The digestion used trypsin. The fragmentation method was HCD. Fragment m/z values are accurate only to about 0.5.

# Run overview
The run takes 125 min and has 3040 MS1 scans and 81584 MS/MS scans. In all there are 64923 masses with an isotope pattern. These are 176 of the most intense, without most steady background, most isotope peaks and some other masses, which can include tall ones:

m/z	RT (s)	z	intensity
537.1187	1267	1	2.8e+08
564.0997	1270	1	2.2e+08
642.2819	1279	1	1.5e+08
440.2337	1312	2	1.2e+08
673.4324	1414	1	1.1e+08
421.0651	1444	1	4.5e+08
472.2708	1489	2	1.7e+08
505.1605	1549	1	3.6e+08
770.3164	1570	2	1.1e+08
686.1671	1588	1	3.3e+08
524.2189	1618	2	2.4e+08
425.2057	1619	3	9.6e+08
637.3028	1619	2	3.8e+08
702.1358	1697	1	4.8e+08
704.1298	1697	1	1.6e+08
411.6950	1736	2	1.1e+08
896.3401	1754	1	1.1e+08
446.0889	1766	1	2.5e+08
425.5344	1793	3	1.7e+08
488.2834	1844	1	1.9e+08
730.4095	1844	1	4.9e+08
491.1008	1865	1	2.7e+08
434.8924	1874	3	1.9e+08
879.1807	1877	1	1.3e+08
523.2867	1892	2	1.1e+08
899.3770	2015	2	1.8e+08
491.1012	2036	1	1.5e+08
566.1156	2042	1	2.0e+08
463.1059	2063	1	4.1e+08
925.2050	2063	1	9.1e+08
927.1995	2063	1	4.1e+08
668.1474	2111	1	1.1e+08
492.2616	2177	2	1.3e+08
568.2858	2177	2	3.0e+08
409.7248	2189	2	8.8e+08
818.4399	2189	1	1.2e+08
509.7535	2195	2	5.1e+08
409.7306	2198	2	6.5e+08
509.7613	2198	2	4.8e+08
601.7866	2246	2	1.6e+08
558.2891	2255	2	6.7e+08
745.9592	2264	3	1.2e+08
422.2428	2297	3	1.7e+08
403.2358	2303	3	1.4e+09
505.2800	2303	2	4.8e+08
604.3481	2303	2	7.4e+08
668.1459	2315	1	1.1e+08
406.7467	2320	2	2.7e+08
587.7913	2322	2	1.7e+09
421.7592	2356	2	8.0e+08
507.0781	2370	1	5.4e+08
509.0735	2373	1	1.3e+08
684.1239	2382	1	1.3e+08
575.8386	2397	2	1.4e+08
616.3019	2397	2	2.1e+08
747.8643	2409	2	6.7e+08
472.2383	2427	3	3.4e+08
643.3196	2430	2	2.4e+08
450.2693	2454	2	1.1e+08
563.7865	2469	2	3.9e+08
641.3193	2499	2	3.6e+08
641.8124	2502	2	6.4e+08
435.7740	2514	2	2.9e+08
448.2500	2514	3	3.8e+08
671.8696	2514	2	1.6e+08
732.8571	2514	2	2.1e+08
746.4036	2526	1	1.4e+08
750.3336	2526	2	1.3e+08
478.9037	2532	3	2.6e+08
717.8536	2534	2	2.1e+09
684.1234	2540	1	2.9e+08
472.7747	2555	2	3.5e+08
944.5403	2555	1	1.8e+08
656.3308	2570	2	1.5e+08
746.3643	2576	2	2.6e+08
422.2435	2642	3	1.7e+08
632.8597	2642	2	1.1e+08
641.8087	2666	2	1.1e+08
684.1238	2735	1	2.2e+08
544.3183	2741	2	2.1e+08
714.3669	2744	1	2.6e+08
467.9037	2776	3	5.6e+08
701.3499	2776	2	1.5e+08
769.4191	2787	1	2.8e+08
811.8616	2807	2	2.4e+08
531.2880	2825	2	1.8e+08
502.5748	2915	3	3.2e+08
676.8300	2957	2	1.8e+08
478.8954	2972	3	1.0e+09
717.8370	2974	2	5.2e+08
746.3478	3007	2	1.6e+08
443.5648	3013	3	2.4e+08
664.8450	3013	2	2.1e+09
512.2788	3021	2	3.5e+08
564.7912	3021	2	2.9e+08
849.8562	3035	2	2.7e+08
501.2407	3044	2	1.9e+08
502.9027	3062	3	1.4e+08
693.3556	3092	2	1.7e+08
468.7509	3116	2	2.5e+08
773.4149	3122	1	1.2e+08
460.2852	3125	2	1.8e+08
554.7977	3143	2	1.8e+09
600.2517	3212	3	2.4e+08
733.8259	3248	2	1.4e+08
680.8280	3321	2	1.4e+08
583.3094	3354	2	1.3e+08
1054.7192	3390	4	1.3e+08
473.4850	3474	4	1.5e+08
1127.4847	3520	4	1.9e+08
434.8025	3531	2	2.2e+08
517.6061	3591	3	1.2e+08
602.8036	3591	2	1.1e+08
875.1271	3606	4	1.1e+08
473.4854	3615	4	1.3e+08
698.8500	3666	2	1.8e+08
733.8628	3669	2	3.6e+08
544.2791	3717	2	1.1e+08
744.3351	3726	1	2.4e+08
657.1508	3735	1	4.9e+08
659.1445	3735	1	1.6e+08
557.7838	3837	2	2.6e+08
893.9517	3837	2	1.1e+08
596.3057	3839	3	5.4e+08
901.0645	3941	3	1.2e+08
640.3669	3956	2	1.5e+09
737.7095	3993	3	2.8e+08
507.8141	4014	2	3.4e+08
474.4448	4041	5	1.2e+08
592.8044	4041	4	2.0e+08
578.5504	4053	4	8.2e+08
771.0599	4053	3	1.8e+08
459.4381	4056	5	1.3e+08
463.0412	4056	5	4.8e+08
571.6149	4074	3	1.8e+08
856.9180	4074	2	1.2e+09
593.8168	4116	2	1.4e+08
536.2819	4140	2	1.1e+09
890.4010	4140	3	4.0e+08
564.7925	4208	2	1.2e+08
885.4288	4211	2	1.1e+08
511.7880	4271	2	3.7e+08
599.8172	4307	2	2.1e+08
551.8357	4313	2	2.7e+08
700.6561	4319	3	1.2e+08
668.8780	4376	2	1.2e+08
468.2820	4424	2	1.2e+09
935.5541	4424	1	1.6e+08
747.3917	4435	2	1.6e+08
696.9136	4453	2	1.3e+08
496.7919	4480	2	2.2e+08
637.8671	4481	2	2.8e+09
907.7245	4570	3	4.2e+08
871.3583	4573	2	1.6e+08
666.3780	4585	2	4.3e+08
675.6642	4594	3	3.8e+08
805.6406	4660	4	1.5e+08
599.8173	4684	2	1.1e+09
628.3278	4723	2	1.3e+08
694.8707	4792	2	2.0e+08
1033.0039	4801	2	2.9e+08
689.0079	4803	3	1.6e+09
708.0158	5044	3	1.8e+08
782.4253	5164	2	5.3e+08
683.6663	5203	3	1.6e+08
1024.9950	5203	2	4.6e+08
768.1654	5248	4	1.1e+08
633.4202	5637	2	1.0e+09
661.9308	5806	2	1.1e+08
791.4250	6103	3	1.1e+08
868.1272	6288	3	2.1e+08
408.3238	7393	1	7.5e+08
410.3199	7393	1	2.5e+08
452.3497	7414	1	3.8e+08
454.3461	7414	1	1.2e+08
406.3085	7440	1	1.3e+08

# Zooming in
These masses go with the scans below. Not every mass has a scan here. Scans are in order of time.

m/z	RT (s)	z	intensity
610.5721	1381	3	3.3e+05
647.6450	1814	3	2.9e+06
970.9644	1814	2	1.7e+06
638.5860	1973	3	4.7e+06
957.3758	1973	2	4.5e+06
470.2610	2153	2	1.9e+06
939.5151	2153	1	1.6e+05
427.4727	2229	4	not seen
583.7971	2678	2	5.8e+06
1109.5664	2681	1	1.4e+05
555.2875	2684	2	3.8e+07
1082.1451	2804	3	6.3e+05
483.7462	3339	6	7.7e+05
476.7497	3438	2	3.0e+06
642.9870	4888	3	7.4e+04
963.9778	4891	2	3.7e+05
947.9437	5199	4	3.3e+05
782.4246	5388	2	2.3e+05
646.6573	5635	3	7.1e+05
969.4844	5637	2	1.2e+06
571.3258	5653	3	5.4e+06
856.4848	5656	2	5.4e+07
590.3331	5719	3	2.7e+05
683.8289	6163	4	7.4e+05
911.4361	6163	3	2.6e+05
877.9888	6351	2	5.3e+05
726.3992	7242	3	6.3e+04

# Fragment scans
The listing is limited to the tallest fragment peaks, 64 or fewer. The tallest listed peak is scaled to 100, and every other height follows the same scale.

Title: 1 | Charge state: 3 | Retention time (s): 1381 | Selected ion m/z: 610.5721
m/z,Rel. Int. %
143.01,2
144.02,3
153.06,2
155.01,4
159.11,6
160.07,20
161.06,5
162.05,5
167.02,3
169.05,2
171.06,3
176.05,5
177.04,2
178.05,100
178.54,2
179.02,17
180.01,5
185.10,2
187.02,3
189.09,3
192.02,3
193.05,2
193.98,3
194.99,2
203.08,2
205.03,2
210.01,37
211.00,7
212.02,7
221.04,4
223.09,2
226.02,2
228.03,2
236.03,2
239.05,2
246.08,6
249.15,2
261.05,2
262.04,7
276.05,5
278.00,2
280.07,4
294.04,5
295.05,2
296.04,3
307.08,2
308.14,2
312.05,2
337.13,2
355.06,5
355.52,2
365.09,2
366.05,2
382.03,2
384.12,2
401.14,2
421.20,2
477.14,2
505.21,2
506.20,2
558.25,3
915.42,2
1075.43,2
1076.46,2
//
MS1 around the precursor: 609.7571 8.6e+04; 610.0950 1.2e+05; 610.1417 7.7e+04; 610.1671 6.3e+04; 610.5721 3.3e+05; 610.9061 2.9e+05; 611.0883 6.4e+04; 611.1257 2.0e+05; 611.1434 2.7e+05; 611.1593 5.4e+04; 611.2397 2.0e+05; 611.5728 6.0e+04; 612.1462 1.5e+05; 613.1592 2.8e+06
Matched peaks:
- 159.11: b2
- 228.03: b3-H2O
- 246.08: b3
- 421.20: y3
- 558.25: y4
- 1075.43: y8
- 1076.46: y8 M+1
Shortlist:
  TGSTTFC(cam)C(cam)NQDHC(cam)NK (probable, 90%)

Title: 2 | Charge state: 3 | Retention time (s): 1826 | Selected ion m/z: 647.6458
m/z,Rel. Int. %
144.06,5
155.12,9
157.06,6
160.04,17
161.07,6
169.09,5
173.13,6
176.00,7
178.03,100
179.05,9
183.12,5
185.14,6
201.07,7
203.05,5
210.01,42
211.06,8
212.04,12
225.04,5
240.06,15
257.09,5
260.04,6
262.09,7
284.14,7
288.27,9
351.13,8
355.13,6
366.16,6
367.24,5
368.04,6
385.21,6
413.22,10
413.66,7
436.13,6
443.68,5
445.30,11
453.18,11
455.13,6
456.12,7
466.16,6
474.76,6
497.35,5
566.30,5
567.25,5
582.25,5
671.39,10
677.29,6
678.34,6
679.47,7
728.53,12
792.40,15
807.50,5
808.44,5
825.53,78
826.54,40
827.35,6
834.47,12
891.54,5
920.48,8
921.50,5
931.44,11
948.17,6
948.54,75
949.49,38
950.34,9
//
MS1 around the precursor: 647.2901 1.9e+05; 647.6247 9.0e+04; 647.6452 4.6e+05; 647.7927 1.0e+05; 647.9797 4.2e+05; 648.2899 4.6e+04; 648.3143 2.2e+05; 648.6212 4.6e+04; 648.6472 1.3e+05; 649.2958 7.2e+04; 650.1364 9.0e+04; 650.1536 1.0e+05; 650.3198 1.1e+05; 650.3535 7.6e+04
Matched peaks:
- 212.04: a2
- 240.06: b2
- 351.13: b3-NH3
- 413.22: y8²⁺
- 445.30: y4
- 497.35: y10²⁺
- 566.30: b5-NH3
- 671.39: y6
- 728.53: y7
- 807.50: y8-H2O
- 825.53: y8
- 826.54: y8 M+1
- 834.47: b7
- 931.44: b8-NH3
- 948.54: b8
- 949.49: b8 M+1
Shortlist:
  (pyro)-QQQQSHNNPAPGPEGQLK (secure, 99%)

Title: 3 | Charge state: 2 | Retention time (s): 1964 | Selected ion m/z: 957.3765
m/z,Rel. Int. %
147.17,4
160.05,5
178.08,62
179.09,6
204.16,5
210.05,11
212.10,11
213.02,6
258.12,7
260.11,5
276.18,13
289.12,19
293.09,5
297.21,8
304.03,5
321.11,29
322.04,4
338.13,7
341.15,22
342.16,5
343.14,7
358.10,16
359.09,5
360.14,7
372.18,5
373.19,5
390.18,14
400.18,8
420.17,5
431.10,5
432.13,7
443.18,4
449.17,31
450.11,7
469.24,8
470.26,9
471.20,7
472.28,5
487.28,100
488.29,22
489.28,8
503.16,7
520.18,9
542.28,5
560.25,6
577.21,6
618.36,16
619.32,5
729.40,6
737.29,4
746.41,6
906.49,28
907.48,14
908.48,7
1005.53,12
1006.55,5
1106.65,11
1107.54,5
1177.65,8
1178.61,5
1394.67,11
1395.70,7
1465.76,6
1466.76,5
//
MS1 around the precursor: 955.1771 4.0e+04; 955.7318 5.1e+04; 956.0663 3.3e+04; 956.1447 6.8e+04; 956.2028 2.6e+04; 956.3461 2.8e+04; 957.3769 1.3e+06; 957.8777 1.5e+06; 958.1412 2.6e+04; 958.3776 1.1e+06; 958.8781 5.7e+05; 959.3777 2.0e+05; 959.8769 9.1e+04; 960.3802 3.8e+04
Matched peaks:
- 147.17: y1
- 258.12: y2-H2O
- 276.18: y2
- 293.09: a2
- 321.11: b2
- 372.18: y3-H2O
- 373.19: y3-NH3
- 390.18: y3
- 431.10: b3-H2O
- 432.13: b3-NH3
- 449.17: b3
- 450.11: b3 M+1
- 469.24: y4-H2O
- 470.26: y4-NH3
- 487.28: y4
- 488.29: y4 M+1
- 503.16: b4-NH3
- 520.18: b4
- 560.25: b5-NH3
- 577.21: b5
- 618.36: y5
- 619.32: y5 M+1
- 729.40: y6-NH3
- 737.29: b6
- 746.41: y6
- 906.49: y7
- 907.48: y7 M+1
- 1005.53: y8
- 1006.55: y8 M+1
- 1106.65: y9
- 1107.54: y9 M+1
- 1177.65: y10
- 1178.61: y10 M+1
- 1394.67: y12
- 1395.70: y12 M+1
- 1465.76: y13
- 1466.76: y13 M+1
Shortlist:
  C(cam)C(cam)QAGC(cam)ATVC(cam)QMPNEK (secure, 99%)

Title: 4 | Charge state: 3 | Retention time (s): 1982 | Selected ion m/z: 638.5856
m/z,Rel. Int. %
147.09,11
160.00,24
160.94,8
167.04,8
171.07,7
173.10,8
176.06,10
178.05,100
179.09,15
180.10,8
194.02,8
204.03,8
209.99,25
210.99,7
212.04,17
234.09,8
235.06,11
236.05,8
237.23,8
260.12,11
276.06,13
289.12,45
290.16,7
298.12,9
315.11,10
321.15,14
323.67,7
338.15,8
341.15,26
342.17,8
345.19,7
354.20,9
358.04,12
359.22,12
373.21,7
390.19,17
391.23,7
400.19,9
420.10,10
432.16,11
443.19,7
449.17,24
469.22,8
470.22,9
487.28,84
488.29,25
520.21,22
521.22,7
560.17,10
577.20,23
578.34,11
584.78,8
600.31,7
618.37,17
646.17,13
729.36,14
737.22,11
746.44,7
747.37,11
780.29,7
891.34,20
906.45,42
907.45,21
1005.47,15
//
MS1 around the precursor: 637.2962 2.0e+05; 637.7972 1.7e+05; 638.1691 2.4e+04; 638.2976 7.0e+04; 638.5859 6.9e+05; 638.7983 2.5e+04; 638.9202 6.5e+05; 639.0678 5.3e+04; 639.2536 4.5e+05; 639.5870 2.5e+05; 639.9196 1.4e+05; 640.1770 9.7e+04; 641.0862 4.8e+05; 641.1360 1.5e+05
The same neutral mass as scan 3, at another charge and at about the same time. The peaks in common include scan 3's y1, y2, y3, y4, y5, y6, y7 and y8.
Matched peaks:
- 147.09: y1
- 276.06: y2
- 289.12: b5²⁺
- 321.15: b2
- 373.21: y3-NH3
- 390.19: y3
- 432.16: b3-NH3
- 449.17: b3
- 469.22: y4-H2O
- 470.22: y4-NH3
- 487.28: y4
- 488.29: y4 M+1
- 520.21: b4
- 521.22: b4 M+1
- 560.17: b5-NH3
- 577.20: b5
- 578.34: b5 M+1
- 584.78: b10²⁺
- 600.31: y5-H2O
- 618.37: y5
- 729.36: y6-NH3
- 737.22: b6
- 746.44: y6
- 780.29: a7
- 891.34: b8-H2O
- 906.45: y7
- 907.45: y7 M+1
- 1005.47: y8
Shortlist:
  C(cam)C(cam)QAGC(cam)ATVC(cam)QMPNEK (secure, 99%)

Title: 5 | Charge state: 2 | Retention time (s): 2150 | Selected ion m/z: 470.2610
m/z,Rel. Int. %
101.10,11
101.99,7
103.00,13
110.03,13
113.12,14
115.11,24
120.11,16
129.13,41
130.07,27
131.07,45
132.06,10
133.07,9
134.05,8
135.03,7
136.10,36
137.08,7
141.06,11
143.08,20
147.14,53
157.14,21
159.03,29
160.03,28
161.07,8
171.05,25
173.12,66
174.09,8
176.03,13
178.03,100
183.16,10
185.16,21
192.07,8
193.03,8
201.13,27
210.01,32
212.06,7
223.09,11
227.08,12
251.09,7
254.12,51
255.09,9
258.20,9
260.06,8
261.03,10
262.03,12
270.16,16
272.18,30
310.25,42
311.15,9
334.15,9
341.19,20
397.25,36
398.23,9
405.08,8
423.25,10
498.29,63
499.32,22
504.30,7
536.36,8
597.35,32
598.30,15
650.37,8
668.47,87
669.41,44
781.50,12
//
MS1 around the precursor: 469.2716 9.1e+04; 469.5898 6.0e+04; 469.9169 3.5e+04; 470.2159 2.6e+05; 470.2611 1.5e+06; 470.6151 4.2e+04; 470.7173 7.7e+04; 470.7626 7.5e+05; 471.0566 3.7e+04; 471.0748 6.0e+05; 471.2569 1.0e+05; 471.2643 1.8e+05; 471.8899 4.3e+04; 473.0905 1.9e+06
Matched peaks:
- 129.13: y1-H2O
- 131.07: a2
- 136.10: Imm-Y
- 141.06: b2-H2O
- 147.14: y1
- 159.03: b2
- 254.12: b3-H2O
- 272.18: b3
- 310.25: y2
- 397.25: y3
- 398.23: y3 M+1
- 498.29: y4
- 499.32: y4 M+1
- 597.35: y5
- 598.30: y5 M+1
- 650.37: y6-H2O
- 668.47: y6
- 669.41: y6 M+1
- 781.50: y7
Shortlist:
  ASLAVTSYK (secure, 99%)

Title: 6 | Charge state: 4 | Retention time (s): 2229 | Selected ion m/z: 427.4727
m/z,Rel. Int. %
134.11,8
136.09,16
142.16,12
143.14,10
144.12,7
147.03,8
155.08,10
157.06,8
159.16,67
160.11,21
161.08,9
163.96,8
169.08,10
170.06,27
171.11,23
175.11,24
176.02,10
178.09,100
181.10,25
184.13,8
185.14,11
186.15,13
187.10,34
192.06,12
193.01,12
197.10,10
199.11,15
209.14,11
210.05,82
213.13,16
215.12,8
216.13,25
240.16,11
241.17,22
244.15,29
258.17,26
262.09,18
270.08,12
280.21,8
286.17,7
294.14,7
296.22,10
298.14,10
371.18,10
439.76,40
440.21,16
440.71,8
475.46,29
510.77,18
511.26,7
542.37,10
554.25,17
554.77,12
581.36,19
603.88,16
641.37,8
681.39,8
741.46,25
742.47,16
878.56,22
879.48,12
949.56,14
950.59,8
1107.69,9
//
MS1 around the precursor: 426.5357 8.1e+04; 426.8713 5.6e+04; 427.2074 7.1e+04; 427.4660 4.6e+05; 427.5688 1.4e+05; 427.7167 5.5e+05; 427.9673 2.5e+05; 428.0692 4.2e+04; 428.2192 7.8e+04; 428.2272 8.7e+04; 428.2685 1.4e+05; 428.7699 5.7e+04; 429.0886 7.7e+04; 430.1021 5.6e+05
Matched peaks: none made
Shortlist: unassigned

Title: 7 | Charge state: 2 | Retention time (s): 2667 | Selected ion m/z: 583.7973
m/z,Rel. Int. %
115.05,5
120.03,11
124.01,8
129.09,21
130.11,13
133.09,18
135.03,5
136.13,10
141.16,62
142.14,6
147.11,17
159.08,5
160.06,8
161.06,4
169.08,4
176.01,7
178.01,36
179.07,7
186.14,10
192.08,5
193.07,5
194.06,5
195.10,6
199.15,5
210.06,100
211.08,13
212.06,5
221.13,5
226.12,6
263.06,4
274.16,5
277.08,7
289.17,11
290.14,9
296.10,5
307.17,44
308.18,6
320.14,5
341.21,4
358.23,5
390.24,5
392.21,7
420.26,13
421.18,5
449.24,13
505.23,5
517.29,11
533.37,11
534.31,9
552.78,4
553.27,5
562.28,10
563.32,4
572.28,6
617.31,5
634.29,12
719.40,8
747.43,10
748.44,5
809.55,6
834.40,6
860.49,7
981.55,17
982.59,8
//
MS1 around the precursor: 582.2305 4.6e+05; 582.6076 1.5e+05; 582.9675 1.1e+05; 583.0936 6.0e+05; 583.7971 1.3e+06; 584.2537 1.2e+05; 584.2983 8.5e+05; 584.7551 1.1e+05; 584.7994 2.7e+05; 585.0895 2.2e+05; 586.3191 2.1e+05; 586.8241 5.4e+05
Matched peaks:
- 120.03: Imm-F
- 129.09: y1-H2O
- 147.11: y1
- 186.14: b1
- 226.12: b2-NH3
- 289.17: y2-H2O
- 307.17: y2
- 341.21: b3-NH3
- 358.23: b3
- 420.26: y3
- 421.18: y3 M+1
- 505.23: b4
- 533.37: y4
- 617.31: b5-NH3
- 634.29: b5
- 719.40: a6
- 747.43: b6
- 748.44: b6 M+1
- 809.55: y6
- 860.49: b7
- 981.55: y8
- 982.59: y8 M+1
Shortlist:
  (cam)-KGDFELLC(cam)K (uncertain, 45%)
  K(cam)GDFELLC(cam)K (outside chance, 25%)
  KGD(cam)FELLC(cam)K (outside chance, 5%)
  something else (outside chance, 25%)

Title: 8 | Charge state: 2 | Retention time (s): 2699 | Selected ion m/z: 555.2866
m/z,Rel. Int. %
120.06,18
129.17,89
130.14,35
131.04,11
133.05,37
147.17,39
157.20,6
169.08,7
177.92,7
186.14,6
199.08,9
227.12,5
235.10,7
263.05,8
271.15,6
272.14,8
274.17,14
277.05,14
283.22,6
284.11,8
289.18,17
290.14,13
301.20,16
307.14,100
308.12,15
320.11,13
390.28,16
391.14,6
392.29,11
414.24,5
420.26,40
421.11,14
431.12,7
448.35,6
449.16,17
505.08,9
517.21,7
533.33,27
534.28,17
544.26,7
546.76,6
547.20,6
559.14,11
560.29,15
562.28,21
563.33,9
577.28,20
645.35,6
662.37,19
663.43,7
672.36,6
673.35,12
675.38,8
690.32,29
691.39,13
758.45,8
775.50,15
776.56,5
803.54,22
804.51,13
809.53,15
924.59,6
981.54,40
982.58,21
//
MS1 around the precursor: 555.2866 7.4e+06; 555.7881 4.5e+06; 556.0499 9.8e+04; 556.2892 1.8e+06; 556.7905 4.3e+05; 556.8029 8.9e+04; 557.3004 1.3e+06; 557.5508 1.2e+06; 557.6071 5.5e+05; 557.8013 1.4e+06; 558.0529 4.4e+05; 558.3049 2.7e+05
Matched peaks:
- 120.06: Imm-F
- 129.17: y1-H2O
- 147.17: y1
- 169.08: b2-NH3
- 186.14: b2
- 283.22: b3-H2O
- 284.11: b3-NH3
- 289.18: y2-H2O or b5²⁺
- 301.20: b3
- 307.14: y2
- 420.26: y3
- 421.11: y3 M+1
- 448.35: b4
- 533.33: y4
- 560.29: b5-NH3
- 577.28: b5
- 645.35: y5-NH3
- 662.37: y5
- 663.43: y5 M+1
- 672.36: b6-H2O
- 673.35: b6-NH3
- 690.32: b6
- 691.39: b6 M+1
- 775.50: a7
- 803.54: b7
- 804.51: b7 M+1
- 809.53: y6
- 924.59: y7
- 981.54: y8
- 982.58: y8 M+1
Shortlist:
  KGDFELLC(cam)K (secure, 99%)

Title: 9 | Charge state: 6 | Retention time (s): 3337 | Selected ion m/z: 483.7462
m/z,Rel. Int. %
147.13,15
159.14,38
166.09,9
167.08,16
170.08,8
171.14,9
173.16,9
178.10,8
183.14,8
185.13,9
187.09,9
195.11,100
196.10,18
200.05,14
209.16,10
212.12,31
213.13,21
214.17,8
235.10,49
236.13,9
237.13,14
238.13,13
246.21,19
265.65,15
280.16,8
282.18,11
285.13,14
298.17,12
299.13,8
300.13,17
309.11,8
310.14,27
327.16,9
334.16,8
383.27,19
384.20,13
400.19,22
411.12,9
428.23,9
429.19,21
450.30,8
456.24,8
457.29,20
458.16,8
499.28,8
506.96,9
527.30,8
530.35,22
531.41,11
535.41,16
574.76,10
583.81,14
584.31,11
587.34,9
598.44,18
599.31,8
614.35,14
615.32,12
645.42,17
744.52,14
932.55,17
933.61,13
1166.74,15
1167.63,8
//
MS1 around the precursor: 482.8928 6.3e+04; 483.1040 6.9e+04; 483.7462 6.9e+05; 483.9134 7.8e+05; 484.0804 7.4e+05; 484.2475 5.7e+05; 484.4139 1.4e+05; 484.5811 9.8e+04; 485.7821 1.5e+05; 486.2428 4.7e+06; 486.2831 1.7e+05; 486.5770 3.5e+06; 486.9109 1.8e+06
Matched peaks:
- 147.13: y1
- 159.14: Imm-W
- 246.21: y2
- 265.65: y4²⁺
- 300.13: b2-NH3
- 383.27: y3
- 530.35: y4
- 535.41: y9²⁺
- 583.81: y10²⁺
- 645.42: y5
- 744.52: y6
- 932.55: y8
- 1166.74: y10
- 1167.63: y10 M+1
Shortlist:
  (cam)-QMDFWKPDSVAQIKPHSTVDFHVK (outside chance, 30%)
  QM(cam)DFWKPDSVAQIKPHSTVDFHVK (outside chance, 5%)
  something else (favoured, 65%)

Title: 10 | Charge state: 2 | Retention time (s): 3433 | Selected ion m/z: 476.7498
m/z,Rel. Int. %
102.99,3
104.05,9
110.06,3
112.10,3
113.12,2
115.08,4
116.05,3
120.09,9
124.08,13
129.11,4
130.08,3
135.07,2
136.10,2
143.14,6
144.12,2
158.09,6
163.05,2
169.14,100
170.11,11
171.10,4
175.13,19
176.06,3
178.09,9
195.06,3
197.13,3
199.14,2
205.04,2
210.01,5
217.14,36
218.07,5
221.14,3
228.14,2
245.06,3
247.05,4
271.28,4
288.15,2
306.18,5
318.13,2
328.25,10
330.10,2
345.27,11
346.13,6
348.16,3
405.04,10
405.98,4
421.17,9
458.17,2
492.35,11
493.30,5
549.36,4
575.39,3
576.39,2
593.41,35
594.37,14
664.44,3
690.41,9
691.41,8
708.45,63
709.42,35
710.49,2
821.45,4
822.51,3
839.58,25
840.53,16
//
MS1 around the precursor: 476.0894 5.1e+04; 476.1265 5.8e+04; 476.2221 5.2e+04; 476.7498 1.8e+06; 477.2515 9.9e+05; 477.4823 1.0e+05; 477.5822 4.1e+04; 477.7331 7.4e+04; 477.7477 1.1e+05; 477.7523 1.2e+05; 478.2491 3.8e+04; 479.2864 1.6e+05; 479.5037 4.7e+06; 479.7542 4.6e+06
Matched peaks:
- 104.05: Imm-M
- 120.09: Imm-F
- 158.09: y1-NH3
- 175.13: y1
- 217.14: a2
- 271.28: y2-NH3
- 328.25: y3-NH3
- 345.27: y3
- 492.35: y4
- 493.30: y4 M+1
- 575.39: y5-H2O
- 593.41: y5
- 594.37: y5 M+1
- 690.41: y6-H2O
- 708.45: y6
- 709.42: y6 M+1
- 821.45: y7-H2O
- 839.58: y7
- 840.53: y7 M+1
Shortlist:
  LMDTFGIR (secure, 99%)

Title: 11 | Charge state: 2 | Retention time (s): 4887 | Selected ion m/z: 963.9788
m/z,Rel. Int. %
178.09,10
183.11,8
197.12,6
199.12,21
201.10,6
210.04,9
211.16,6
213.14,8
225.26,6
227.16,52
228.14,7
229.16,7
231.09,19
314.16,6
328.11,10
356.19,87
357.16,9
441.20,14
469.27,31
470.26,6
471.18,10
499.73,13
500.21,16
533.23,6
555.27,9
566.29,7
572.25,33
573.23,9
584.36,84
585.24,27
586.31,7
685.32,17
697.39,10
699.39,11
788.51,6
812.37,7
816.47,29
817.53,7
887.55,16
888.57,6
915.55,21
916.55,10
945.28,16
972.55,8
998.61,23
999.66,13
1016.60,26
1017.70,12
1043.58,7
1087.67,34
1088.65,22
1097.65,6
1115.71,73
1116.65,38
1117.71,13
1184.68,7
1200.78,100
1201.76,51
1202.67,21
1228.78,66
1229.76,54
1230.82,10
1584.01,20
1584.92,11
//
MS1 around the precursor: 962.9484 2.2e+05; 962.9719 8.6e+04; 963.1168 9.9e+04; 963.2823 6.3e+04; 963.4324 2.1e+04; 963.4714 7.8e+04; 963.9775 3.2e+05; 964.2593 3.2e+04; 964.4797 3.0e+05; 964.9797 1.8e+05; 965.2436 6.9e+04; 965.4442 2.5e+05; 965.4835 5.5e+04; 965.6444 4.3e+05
Matched peaks:
- 197.12: b2-NH3
- 213.14: y2-H2O
- 231.09: y2
- 328.11: b3
- 555.27: b5-NH3
- 572.25: b5
- 573.23: b5 M+1
- 584.36: y5-H2O
- 585.24: y5-H2O M+1
- 685.32: b6
- 699.39: y6
- 788.51: a7
- 812.37: y7
- 816.47: b7
- 817.53: b7 M+1
- 887.55: a8
- 915.55: b8
- 916.55: b8 M+1
- 998.61: b9-H2O
- 1016.60: b9
- 1017.70: b9 M+1
- 1097.65: b10-H2O
- 1115.71: b10
- 1116.65: b10 M+1
- 1228.78: b11
- 1229.76: b11 M+1
- 1584.01: b14
- 1584.92: b14 M+1
Shortlist:
  RGNEDIMVTVIPEEIDP (secure, 99%)

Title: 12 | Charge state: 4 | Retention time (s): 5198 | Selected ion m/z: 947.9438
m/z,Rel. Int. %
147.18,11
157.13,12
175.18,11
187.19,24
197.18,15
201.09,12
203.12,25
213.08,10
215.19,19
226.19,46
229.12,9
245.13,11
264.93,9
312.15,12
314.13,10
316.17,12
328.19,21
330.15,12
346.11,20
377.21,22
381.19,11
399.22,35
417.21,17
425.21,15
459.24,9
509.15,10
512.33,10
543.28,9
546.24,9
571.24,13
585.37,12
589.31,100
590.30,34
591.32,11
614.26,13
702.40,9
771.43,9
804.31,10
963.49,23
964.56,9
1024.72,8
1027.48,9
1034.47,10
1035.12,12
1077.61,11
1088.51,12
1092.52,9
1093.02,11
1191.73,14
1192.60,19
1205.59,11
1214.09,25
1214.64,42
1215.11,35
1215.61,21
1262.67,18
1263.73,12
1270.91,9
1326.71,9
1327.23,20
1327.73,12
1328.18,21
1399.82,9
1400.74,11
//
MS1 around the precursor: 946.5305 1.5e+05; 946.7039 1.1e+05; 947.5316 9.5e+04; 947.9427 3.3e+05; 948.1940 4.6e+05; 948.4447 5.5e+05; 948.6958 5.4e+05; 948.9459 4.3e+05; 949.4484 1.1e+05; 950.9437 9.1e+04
Matched peaks:
- 147.18: y1
- 175.18: a2
- 203.12: b2
- 316.17: b3
- 377.21: y3
- 399.22: b4-H2O
- 417.21: b4
- 512.33: b5-H2O
- 589.31: y5
- 590.30: y5 M+1
- 702.40: y6
- 963.49: y8
- 964.56: y8 M+1
- 1034.47: y18²⁺
- 1191.73: y10
- 1214.09: y21²⁺
- 1215.11: b32³⁺
- 1262.67: y11
- 1263.73: y11 M+1
- 1326.71: y23²⁺
- 1399.82: y12
Shortlist:
  SDLTLDETYVPKPFDGESFTFHADIC(cam)TLPDTEK (probable, 90%)

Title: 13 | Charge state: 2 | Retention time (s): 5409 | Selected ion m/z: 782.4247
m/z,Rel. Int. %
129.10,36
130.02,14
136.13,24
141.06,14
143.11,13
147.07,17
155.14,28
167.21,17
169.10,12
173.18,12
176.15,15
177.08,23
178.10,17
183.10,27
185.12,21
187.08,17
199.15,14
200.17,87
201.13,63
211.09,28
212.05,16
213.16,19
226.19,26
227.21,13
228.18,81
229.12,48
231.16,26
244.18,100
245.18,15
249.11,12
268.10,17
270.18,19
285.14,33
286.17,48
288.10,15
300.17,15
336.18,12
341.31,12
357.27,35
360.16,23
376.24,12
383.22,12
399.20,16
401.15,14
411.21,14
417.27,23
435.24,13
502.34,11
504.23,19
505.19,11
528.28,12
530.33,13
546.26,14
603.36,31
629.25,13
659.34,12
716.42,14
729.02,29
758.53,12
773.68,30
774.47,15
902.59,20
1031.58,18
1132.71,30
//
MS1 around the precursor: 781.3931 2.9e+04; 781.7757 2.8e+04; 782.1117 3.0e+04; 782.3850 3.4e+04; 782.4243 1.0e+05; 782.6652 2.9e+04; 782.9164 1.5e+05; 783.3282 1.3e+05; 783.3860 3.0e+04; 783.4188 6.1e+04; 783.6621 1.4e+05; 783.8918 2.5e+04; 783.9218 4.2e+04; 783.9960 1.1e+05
Matched peaks:
- 129.10: y1-H2O
- 147.07: y1
- 200.17: a2
- 211.09: b2-NH3
- 226.19: y2-H2O
- 228.18: b2
- 244.18: y2
- 268.10: b3-NH3
- 285.14: b3
- 357.27: y3
- 504.23: y4
- 603.36: y5
- 716.42: y6
- 773.68: precursor-H2O²⁺
- 902.59: y8
- 1031.58: y9
- 1132.71: y10
Shortlist:
  NLGFTEEGIVFLPK (secure, 99%)

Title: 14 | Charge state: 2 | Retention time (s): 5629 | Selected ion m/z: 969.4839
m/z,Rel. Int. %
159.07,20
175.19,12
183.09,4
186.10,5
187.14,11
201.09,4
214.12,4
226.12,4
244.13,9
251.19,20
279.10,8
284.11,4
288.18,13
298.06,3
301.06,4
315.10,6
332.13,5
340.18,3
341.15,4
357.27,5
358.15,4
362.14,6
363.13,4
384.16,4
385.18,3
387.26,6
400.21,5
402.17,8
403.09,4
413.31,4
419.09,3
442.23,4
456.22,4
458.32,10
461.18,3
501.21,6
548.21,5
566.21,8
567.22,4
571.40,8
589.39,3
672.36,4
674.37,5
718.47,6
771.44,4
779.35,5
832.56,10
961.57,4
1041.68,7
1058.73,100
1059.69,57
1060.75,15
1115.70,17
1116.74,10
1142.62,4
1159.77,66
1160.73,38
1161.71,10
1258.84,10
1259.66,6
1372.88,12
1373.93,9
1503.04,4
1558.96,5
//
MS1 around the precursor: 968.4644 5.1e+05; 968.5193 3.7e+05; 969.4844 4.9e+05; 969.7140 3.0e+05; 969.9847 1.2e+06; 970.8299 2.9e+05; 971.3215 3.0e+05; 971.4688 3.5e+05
Matched peaks:
- 175.19: y1
- 251.19: a2
- 279.10: b2
- 288.18: y2
- 362.14: b3-H2O
- 387.26: y3
- 419.09: b4-H2O
- 458.32: y4
- 548.21: b5-H2O
- 566.21: b5
- 567.22: b5 M+1
- 571.40: y5
- 718.47: y6
- 779.35: b7
- 832.56: y7
- 961.57: y8
- 1041.68: y9-NH3
- 1058.73: y9
- 1059.69: y9 M+1
- 1142.62: y10-NH3
- 1159.77: y10
- 1160.73: y10 M+1
- 1258.84: y11
- 1259.66: y11 M+1
- 1372.88: y12
- 1373.93: y12 M+1
- 1558.96: y14
Shortlist:
  DYTGENVTPENFLAVLR (secure, 99%)

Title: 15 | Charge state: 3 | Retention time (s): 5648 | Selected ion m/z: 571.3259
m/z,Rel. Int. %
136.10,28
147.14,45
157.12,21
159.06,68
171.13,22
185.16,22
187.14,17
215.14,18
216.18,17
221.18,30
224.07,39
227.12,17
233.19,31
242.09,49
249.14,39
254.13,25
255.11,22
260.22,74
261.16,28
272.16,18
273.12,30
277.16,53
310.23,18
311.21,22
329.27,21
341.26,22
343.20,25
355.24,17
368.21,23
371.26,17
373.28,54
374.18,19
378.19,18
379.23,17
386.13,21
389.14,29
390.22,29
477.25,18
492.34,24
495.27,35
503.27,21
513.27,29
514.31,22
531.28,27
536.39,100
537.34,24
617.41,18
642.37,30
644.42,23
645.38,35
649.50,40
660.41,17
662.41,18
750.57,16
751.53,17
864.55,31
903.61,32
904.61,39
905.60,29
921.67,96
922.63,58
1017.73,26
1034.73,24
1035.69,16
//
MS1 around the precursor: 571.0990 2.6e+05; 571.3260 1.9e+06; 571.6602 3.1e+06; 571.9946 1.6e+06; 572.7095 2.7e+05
Matched peaks:
- 136.10: Imm-Y
- 147.14: y1
- 159.06: b2
- 187.14: y3²⁺
- 254.13: b3-H2O
- 260.22: y2
- 272.16: b3
- 311.21: b4-H2O
- 329.27: b4
- 373.28: y3
- 374.18: y3 M+1
- 503.27: a6
- 513.27: b6-H2O
- 531.28: b6
- 536.39: y4
- 537.34: y4 M+1
- 649.50: y5
- 660.41: b7-H2O
- 750.57: y6
- 864.55: y7
- 921.67: y8
- 922.63: y8 M+1
- 1034.73: y9
- 1035.69: y9 M+1
Shortlist:
  SAIGTTFLGNTIYLLK (secure, 99%)

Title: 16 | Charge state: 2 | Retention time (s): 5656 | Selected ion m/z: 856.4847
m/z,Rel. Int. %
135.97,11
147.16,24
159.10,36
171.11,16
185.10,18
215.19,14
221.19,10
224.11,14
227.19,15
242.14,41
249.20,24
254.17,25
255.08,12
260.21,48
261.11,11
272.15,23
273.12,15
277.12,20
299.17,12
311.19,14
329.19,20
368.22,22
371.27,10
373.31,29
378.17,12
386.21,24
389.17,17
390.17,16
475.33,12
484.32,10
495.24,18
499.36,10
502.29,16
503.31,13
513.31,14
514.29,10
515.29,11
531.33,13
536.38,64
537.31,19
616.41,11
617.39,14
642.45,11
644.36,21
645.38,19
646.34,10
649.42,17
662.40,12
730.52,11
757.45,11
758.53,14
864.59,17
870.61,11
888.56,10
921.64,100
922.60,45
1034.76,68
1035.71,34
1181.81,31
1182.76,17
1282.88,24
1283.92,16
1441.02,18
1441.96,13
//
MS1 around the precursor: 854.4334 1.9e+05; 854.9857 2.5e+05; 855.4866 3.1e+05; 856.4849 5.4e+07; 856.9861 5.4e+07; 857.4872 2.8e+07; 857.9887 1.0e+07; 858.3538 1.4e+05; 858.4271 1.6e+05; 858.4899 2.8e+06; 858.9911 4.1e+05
The same neutral mass as scan 15, at another charge and at about the same time. The peaks in common include that scan's y1, y2, y3, y4, y5, y7, y8 and y9.
Matched peaks:
- 135.97: Imm-Y
- 147.16: y1
- 159.10: b2
- 242.14: y2-H2O
- 254.17: b3-H2O
- 260.21: y2
- 272.15: b3
- 311.19: b4-H2O
- 329.19: b4
- 373.31: y3
- 513.31: b6-H2O
- 531.33: b6
- 536.38: y4
- 537.31: y4 M+1
- 649.42: y5
- 864.59: y7
- 921.64: y8
- 922.60: y8 M+1
- 1034.76: y9
- 1035.71: y9 M+1
- 1181.81: y10
- 1182.76: y10 M+1
- 1282.88: y11
- 1283.92: y11 M+1
Shortlist:
  SAIGTTFLGNTIYLLK (secure, 99%)

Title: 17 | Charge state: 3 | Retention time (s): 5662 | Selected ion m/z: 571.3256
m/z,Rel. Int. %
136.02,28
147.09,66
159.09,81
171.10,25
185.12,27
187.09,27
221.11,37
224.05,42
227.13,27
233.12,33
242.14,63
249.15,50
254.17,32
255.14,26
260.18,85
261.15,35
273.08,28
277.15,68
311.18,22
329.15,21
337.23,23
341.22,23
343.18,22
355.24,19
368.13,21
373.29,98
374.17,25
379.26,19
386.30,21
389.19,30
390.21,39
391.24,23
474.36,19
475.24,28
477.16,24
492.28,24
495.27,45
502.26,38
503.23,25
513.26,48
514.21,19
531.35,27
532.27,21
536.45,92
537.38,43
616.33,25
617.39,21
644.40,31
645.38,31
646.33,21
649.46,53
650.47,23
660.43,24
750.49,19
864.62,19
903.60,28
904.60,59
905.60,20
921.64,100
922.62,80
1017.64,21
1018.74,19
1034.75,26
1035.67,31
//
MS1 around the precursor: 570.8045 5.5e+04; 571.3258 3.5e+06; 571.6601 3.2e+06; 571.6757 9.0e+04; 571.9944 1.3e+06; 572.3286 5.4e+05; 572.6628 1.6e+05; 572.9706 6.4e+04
Same neutral mass as scan 16, in a different charge state and at about the same time. The peaks in common include that scan's y1, y2, y3, y4, y5, y7, y8 and y9.
Matched peaks:
- 136.02: Imm-Y
- 147.09: y1
- 159.09: b2
- 242.14: y2-H2O
- 254.17: b3-H2O
- 260.18: y2
- 311.18: b4-H2O
- 329.15: b4
- 355.24: y3-H2O
- 373.29: y3
- 374.17: y3 M+1
- 513.26: b6-H2O
- 514.21: b6-H2O M+1
- 531.35: b6
- 536.45: y4
- 537.38: y4 M+1
- 649.46: y5
- 650.47: y5 M+1
- 660.43: b7-H2O
- 750.49: y6
- 864.62: y7
- 921.64: y8
- 1017.64: y9-NH3
- 1034.75: y9
Shortlist:
  SAIGTTFLGNTIYLLK (secure, 99%)

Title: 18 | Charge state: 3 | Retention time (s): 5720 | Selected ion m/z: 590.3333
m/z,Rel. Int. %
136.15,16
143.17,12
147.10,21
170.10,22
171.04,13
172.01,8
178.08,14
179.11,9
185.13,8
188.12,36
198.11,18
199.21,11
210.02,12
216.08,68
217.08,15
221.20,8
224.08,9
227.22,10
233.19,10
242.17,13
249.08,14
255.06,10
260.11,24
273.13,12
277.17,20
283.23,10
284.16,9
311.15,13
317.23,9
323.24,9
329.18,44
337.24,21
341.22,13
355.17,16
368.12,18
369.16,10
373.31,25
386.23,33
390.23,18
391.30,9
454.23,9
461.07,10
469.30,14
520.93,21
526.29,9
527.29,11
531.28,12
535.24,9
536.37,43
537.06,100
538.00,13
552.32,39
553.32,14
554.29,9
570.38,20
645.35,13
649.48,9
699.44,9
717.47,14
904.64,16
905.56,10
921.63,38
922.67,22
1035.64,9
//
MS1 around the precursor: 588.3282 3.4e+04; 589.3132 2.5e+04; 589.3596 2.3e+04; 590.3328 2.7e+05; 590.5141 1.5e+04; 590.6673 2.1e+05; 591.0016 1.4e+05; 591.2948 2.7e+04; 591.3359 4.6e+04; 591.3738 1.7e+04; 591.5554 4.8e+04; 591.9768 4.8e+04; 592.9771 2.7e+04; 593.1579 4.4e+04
Compared with scan 15, this peptide measures about 57.02 Da heavier. The peaks in common include that scan's y1, y2, y3, y4, y5 and y8. Moved by the same mass: scan 15's b2 to 216.08, b3 to 329.18, b4 to 386.23.
Matched peaks:
- 136.15: Imm-Y
- 147.10: y1
- 188.12: a2
- 198.11: b2-H2O
- 216.08: b2
- 242.17: y2-H2O
- 260.11: y2
- 311.15: b3-H2O
- 329.18: b3
- 373.31: y3
- 386.23: b4
- 469.30: b5-H2O
- 536.37: y4
- 649.48: y5
- 921.63: y8
- 922.67: y8 M+1
Shortlist:
  (cam)-SAIGTTFLGNTIYLLK (favoured, 70%)
  something else (outside chance, 30%)

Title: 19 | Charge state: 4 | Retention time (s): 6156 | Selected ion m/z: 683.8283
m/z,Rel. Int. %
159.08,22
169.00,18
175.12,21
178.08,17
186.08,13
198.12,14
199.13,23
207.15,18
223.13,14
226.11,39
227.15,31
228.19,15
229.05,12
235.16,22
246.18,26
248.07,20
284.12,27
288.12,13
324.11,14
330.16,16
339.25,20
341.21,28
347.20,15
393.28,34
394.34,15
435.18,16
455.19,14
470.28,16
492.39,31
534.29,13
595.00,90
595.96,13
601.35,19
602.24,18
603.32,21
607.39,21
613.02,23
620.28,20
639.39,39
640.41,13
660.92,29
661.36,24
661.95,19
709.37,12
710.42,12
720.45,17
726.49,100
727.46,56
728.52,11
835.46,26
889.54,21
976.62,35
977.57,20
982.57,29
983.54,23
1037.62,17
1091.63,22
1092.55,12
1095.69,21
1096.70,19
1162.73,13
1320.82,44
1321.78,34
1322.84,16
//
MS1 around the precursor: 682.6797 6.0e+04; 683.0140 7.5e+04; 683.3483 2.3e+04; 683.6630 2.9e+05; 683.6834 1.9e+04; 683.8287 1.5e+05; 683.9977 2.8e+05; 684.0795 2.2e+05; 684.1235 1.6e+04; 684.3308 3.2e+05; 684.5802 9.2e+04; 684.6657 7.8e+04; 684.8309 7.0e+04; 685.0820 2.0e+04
Matched peaks:
- 159.08: Imm-W
- 186.08: b2
- 284.12: b3-NH3 or y2
- 341.21: b4-NH3
- 455.19: b5-H2O
- 470.28: y3
- 607.39: y4
- 620.28: b6
- 660.92: y10²⁺
- 720.45: y5
- 835.46: y6
- 982.57: y7
- 983.54: y7 M+1
- 1095.69: y8
- 1320.82: y10
- 1321.78: y10 M+1
Shortlist:
  GQDGDFVSC(cam)IFSVPQLFDLHWHK (secure, 99%)

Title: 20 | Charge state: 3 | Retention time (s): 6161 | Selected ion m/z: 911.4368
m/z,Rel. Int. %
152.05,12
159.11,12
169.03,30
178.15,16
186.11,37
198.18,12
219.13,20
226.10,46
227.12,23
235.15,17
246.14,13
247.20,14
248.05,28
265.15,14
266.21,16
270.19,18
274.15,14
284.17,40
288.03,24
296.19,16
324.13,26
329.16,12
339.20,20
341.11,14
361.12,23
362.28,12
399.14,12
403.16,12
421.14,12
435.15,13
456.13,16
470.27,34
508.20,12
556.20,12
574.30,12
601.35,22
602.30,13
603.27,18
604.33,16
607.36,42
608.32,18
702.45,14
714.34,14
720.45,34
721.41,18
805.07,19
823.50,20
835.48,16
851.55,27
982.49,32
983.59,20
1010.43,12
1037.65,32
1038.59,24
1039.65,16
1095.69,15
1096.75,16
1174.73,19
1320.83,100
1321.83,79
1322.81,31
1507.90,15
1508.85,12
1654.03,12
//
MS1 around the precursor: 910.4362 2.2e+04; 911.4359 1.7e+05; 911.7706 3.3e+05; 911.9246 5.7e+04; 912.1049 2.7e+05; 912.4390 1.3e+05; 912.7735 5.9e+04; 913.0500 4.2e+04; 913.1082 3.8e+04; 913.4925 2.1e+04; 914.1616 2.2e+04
Same neutral mass as scan 19, in a different charge state and at about the same time. Recurring here: scan 19's b2, y3, y4, y5, y6, y7, y8 and y10.
Matched peaks:
- 159.11: Imm-W
- 169.03: b2-NH3
- 186.11: b2
- 266.21: y2-H2O
- 284.17: y2
- 341.11: b4-NH3
- 456.13: b5-NH3
- 470.27: y3
- 603.27: b6-NH3
- 607.36: y4
- 608.32: y4 M+1
- 702.45: y5-H2O
- 720.45: y5
- 721.41: y5 M+1
- 835.48: y6
- 982.49: y7
- 983.59: y7 M+1
- 1095.69: y8
- 1320.83: y10
- 1321.83: y10 M+1
Shortlist:
  GQDGDFVSC(cam)IFSVPQLFDLHWHK (probable, 90%)

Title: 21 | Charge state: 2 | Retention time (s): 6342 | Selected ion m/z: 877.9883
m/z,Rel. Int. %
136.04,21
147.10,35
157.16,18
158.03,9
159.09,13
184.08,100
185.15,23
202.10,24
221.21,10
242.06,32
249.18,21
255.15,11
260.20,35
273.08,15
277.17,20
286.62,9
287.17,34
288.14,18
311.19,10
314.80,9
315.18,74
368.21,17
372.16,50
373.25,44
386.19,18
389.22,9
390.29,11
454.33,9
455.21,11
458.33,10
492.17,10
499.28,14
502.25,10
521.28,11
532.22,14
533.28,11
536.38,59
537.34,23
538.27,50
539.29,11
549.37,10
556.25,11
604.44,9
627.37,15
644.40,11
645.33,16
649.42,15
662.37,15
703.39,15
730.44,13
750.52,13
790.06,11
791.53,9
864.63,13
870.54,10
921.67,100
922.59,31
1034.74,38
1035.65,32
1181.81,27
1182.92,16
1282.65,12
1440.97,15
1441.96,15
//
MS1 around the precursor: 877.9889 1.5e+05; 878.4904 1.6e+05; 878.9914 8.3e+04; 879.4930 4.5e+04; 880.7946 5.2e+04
Relative to scan 15, this peptide measures about 43.01 Da heavier. The peaks in common include that scan's y1, y2, y4, y5, y6, y7, y8 and y9. Shifted by that mass: that scan's b2 to 202.10, b3 to 315.18, b4 to 372.16.
Matched peaks:
- 136.04: Imm-Y
- 147.10: y1
- 184.08: b2-H2O
- 202.10: b2
- 260.20: y2
- 287.17: a3
- 315.18: b3
- 372.16: b4
- 455.21: b5-H2O
- 536.38: y4
- 537.34: y4 M+1
- 556.25: b6-H2O
- 649.42: y5
- 703.39: b7-H2O
- 750.52: y6
- 864.63: y7
- 921.67: y8
- 922.59: y8 M+1
- 1034.74: y9
- 1181.81: y10
- 1182.92: y10 M+1
- 1282.65: y11
- 1440.97: y13
- 1441.96: y13 M+1
Shortlist:
  (carb)-SAIGTTFLGNTIYLLK (probable, 90%)

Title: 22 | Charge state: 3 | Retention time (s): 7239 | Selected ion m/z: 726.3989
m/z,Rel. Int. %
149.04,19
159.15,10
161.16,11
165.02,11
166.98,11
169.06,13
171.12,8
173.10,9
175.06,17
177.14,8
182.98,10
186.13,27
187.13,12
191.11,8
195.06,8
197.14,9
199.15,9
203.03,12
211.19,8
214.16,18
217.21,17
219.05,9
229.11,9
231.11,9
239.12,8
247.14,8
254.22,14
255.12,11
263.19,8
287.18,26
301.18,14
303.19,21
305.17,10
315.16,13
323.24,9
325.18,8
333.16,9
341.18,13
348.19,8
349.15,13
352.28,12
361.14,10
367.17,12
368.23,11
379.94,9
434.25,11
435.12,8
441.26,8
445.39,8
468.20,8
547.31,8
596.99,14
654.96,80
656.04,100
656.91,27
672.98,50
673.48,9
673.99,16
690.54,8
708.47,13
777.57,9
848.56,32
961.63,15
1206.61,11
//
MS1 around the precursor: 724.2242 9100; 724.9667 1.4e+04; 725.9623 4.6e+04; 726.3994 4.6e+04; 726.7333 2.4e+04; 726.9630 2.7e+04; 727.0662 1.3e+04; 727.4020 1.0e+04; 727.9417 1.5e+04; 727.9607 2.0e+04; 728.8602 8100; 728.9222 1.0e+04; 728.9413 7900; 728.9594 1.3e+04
Matched peaks:
- 175.06: y1
- 186.13: a2
- 197.14: b2-NH3
- 214.16: b2
- 303.19: y3
- 333.16: a3
- 361.14: b3
- 434.25: y4
- 547.31: y5
- 777.57: y7
- 848.56: y8
- 961.63: y9
- 1206.61: y12
Shortlist:
  NVFISPLSISSALAMVLMGAR (favoured, 75%)
  NVFISPLSLSSALAMVLMGAR (outside chance, 25%)

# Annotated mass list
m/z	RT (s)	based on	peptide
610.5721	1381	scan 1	TGSTTFC(cam)C(cam)NQDHC(cam)NK
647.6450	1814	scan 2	(pyro)-QQQQSHNNPAPGPEGQLK
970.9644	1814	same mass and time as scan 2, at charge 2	(pyro)-QQQQSHNNPAPGPEGQLK
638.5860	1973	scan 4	C(cam)C(cam)QAGC(cam)ATVC(cam)QMPNEK
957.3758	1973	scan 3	C(cam)C(cam)QAGC(cam)ATVC(cam)QMPNEK
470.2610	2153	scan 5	ASLAVTSYK
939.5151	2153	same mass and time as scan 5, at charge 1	ASLAVTSYK
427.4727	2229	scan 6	not assigned
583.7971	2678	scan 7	(cam)-KGDFELLC(cam)K (only a guess)
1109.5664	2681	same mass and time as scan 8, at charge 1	KGDFELLC(cam)K
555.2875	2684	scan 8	KGDFELLC(cam)K
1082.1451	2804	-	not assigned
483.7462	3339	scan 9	(cam)-QMDFWKPDSVAQIKPHSTVDFHVK (only a guess)
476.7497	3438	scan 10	LMDTFGIR
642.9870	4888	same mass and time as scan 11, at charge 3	RGNEDIMVTVIPEEIDP
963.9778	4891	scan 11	RGNEDIMVTVIPEEIDP
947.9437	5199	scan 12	SDLTLDETYVPKPFDGESFTFHADIC(cam)TLPDTEK
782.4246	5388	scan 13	NLGFTEEGIVFLPK
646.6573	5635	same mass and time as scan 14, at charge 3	DYTGENVTPENFLAVLR
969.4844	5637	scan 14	DYTGENVTPENFLAVLR
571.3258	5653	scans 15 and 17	SAIGTTFLGNTIYLLK
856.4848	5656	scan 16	SAIGTTFLGNTIYLLK
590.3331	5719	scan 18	(cam)-SAIGTTFLGNTIYLLK (uncertain)
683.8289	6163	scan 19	GQDGDFVSC(cam)IFSVPQLFDLHWHK
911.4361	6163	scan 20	GQDGDFVSC(cam)IFSVPQLFDLHWHK
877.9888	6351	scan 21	(carb)-SAIGTTFLGNTIYLLK
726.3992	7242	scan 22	NVFISPLSISSALAMVLMGAR (I or L uncertain)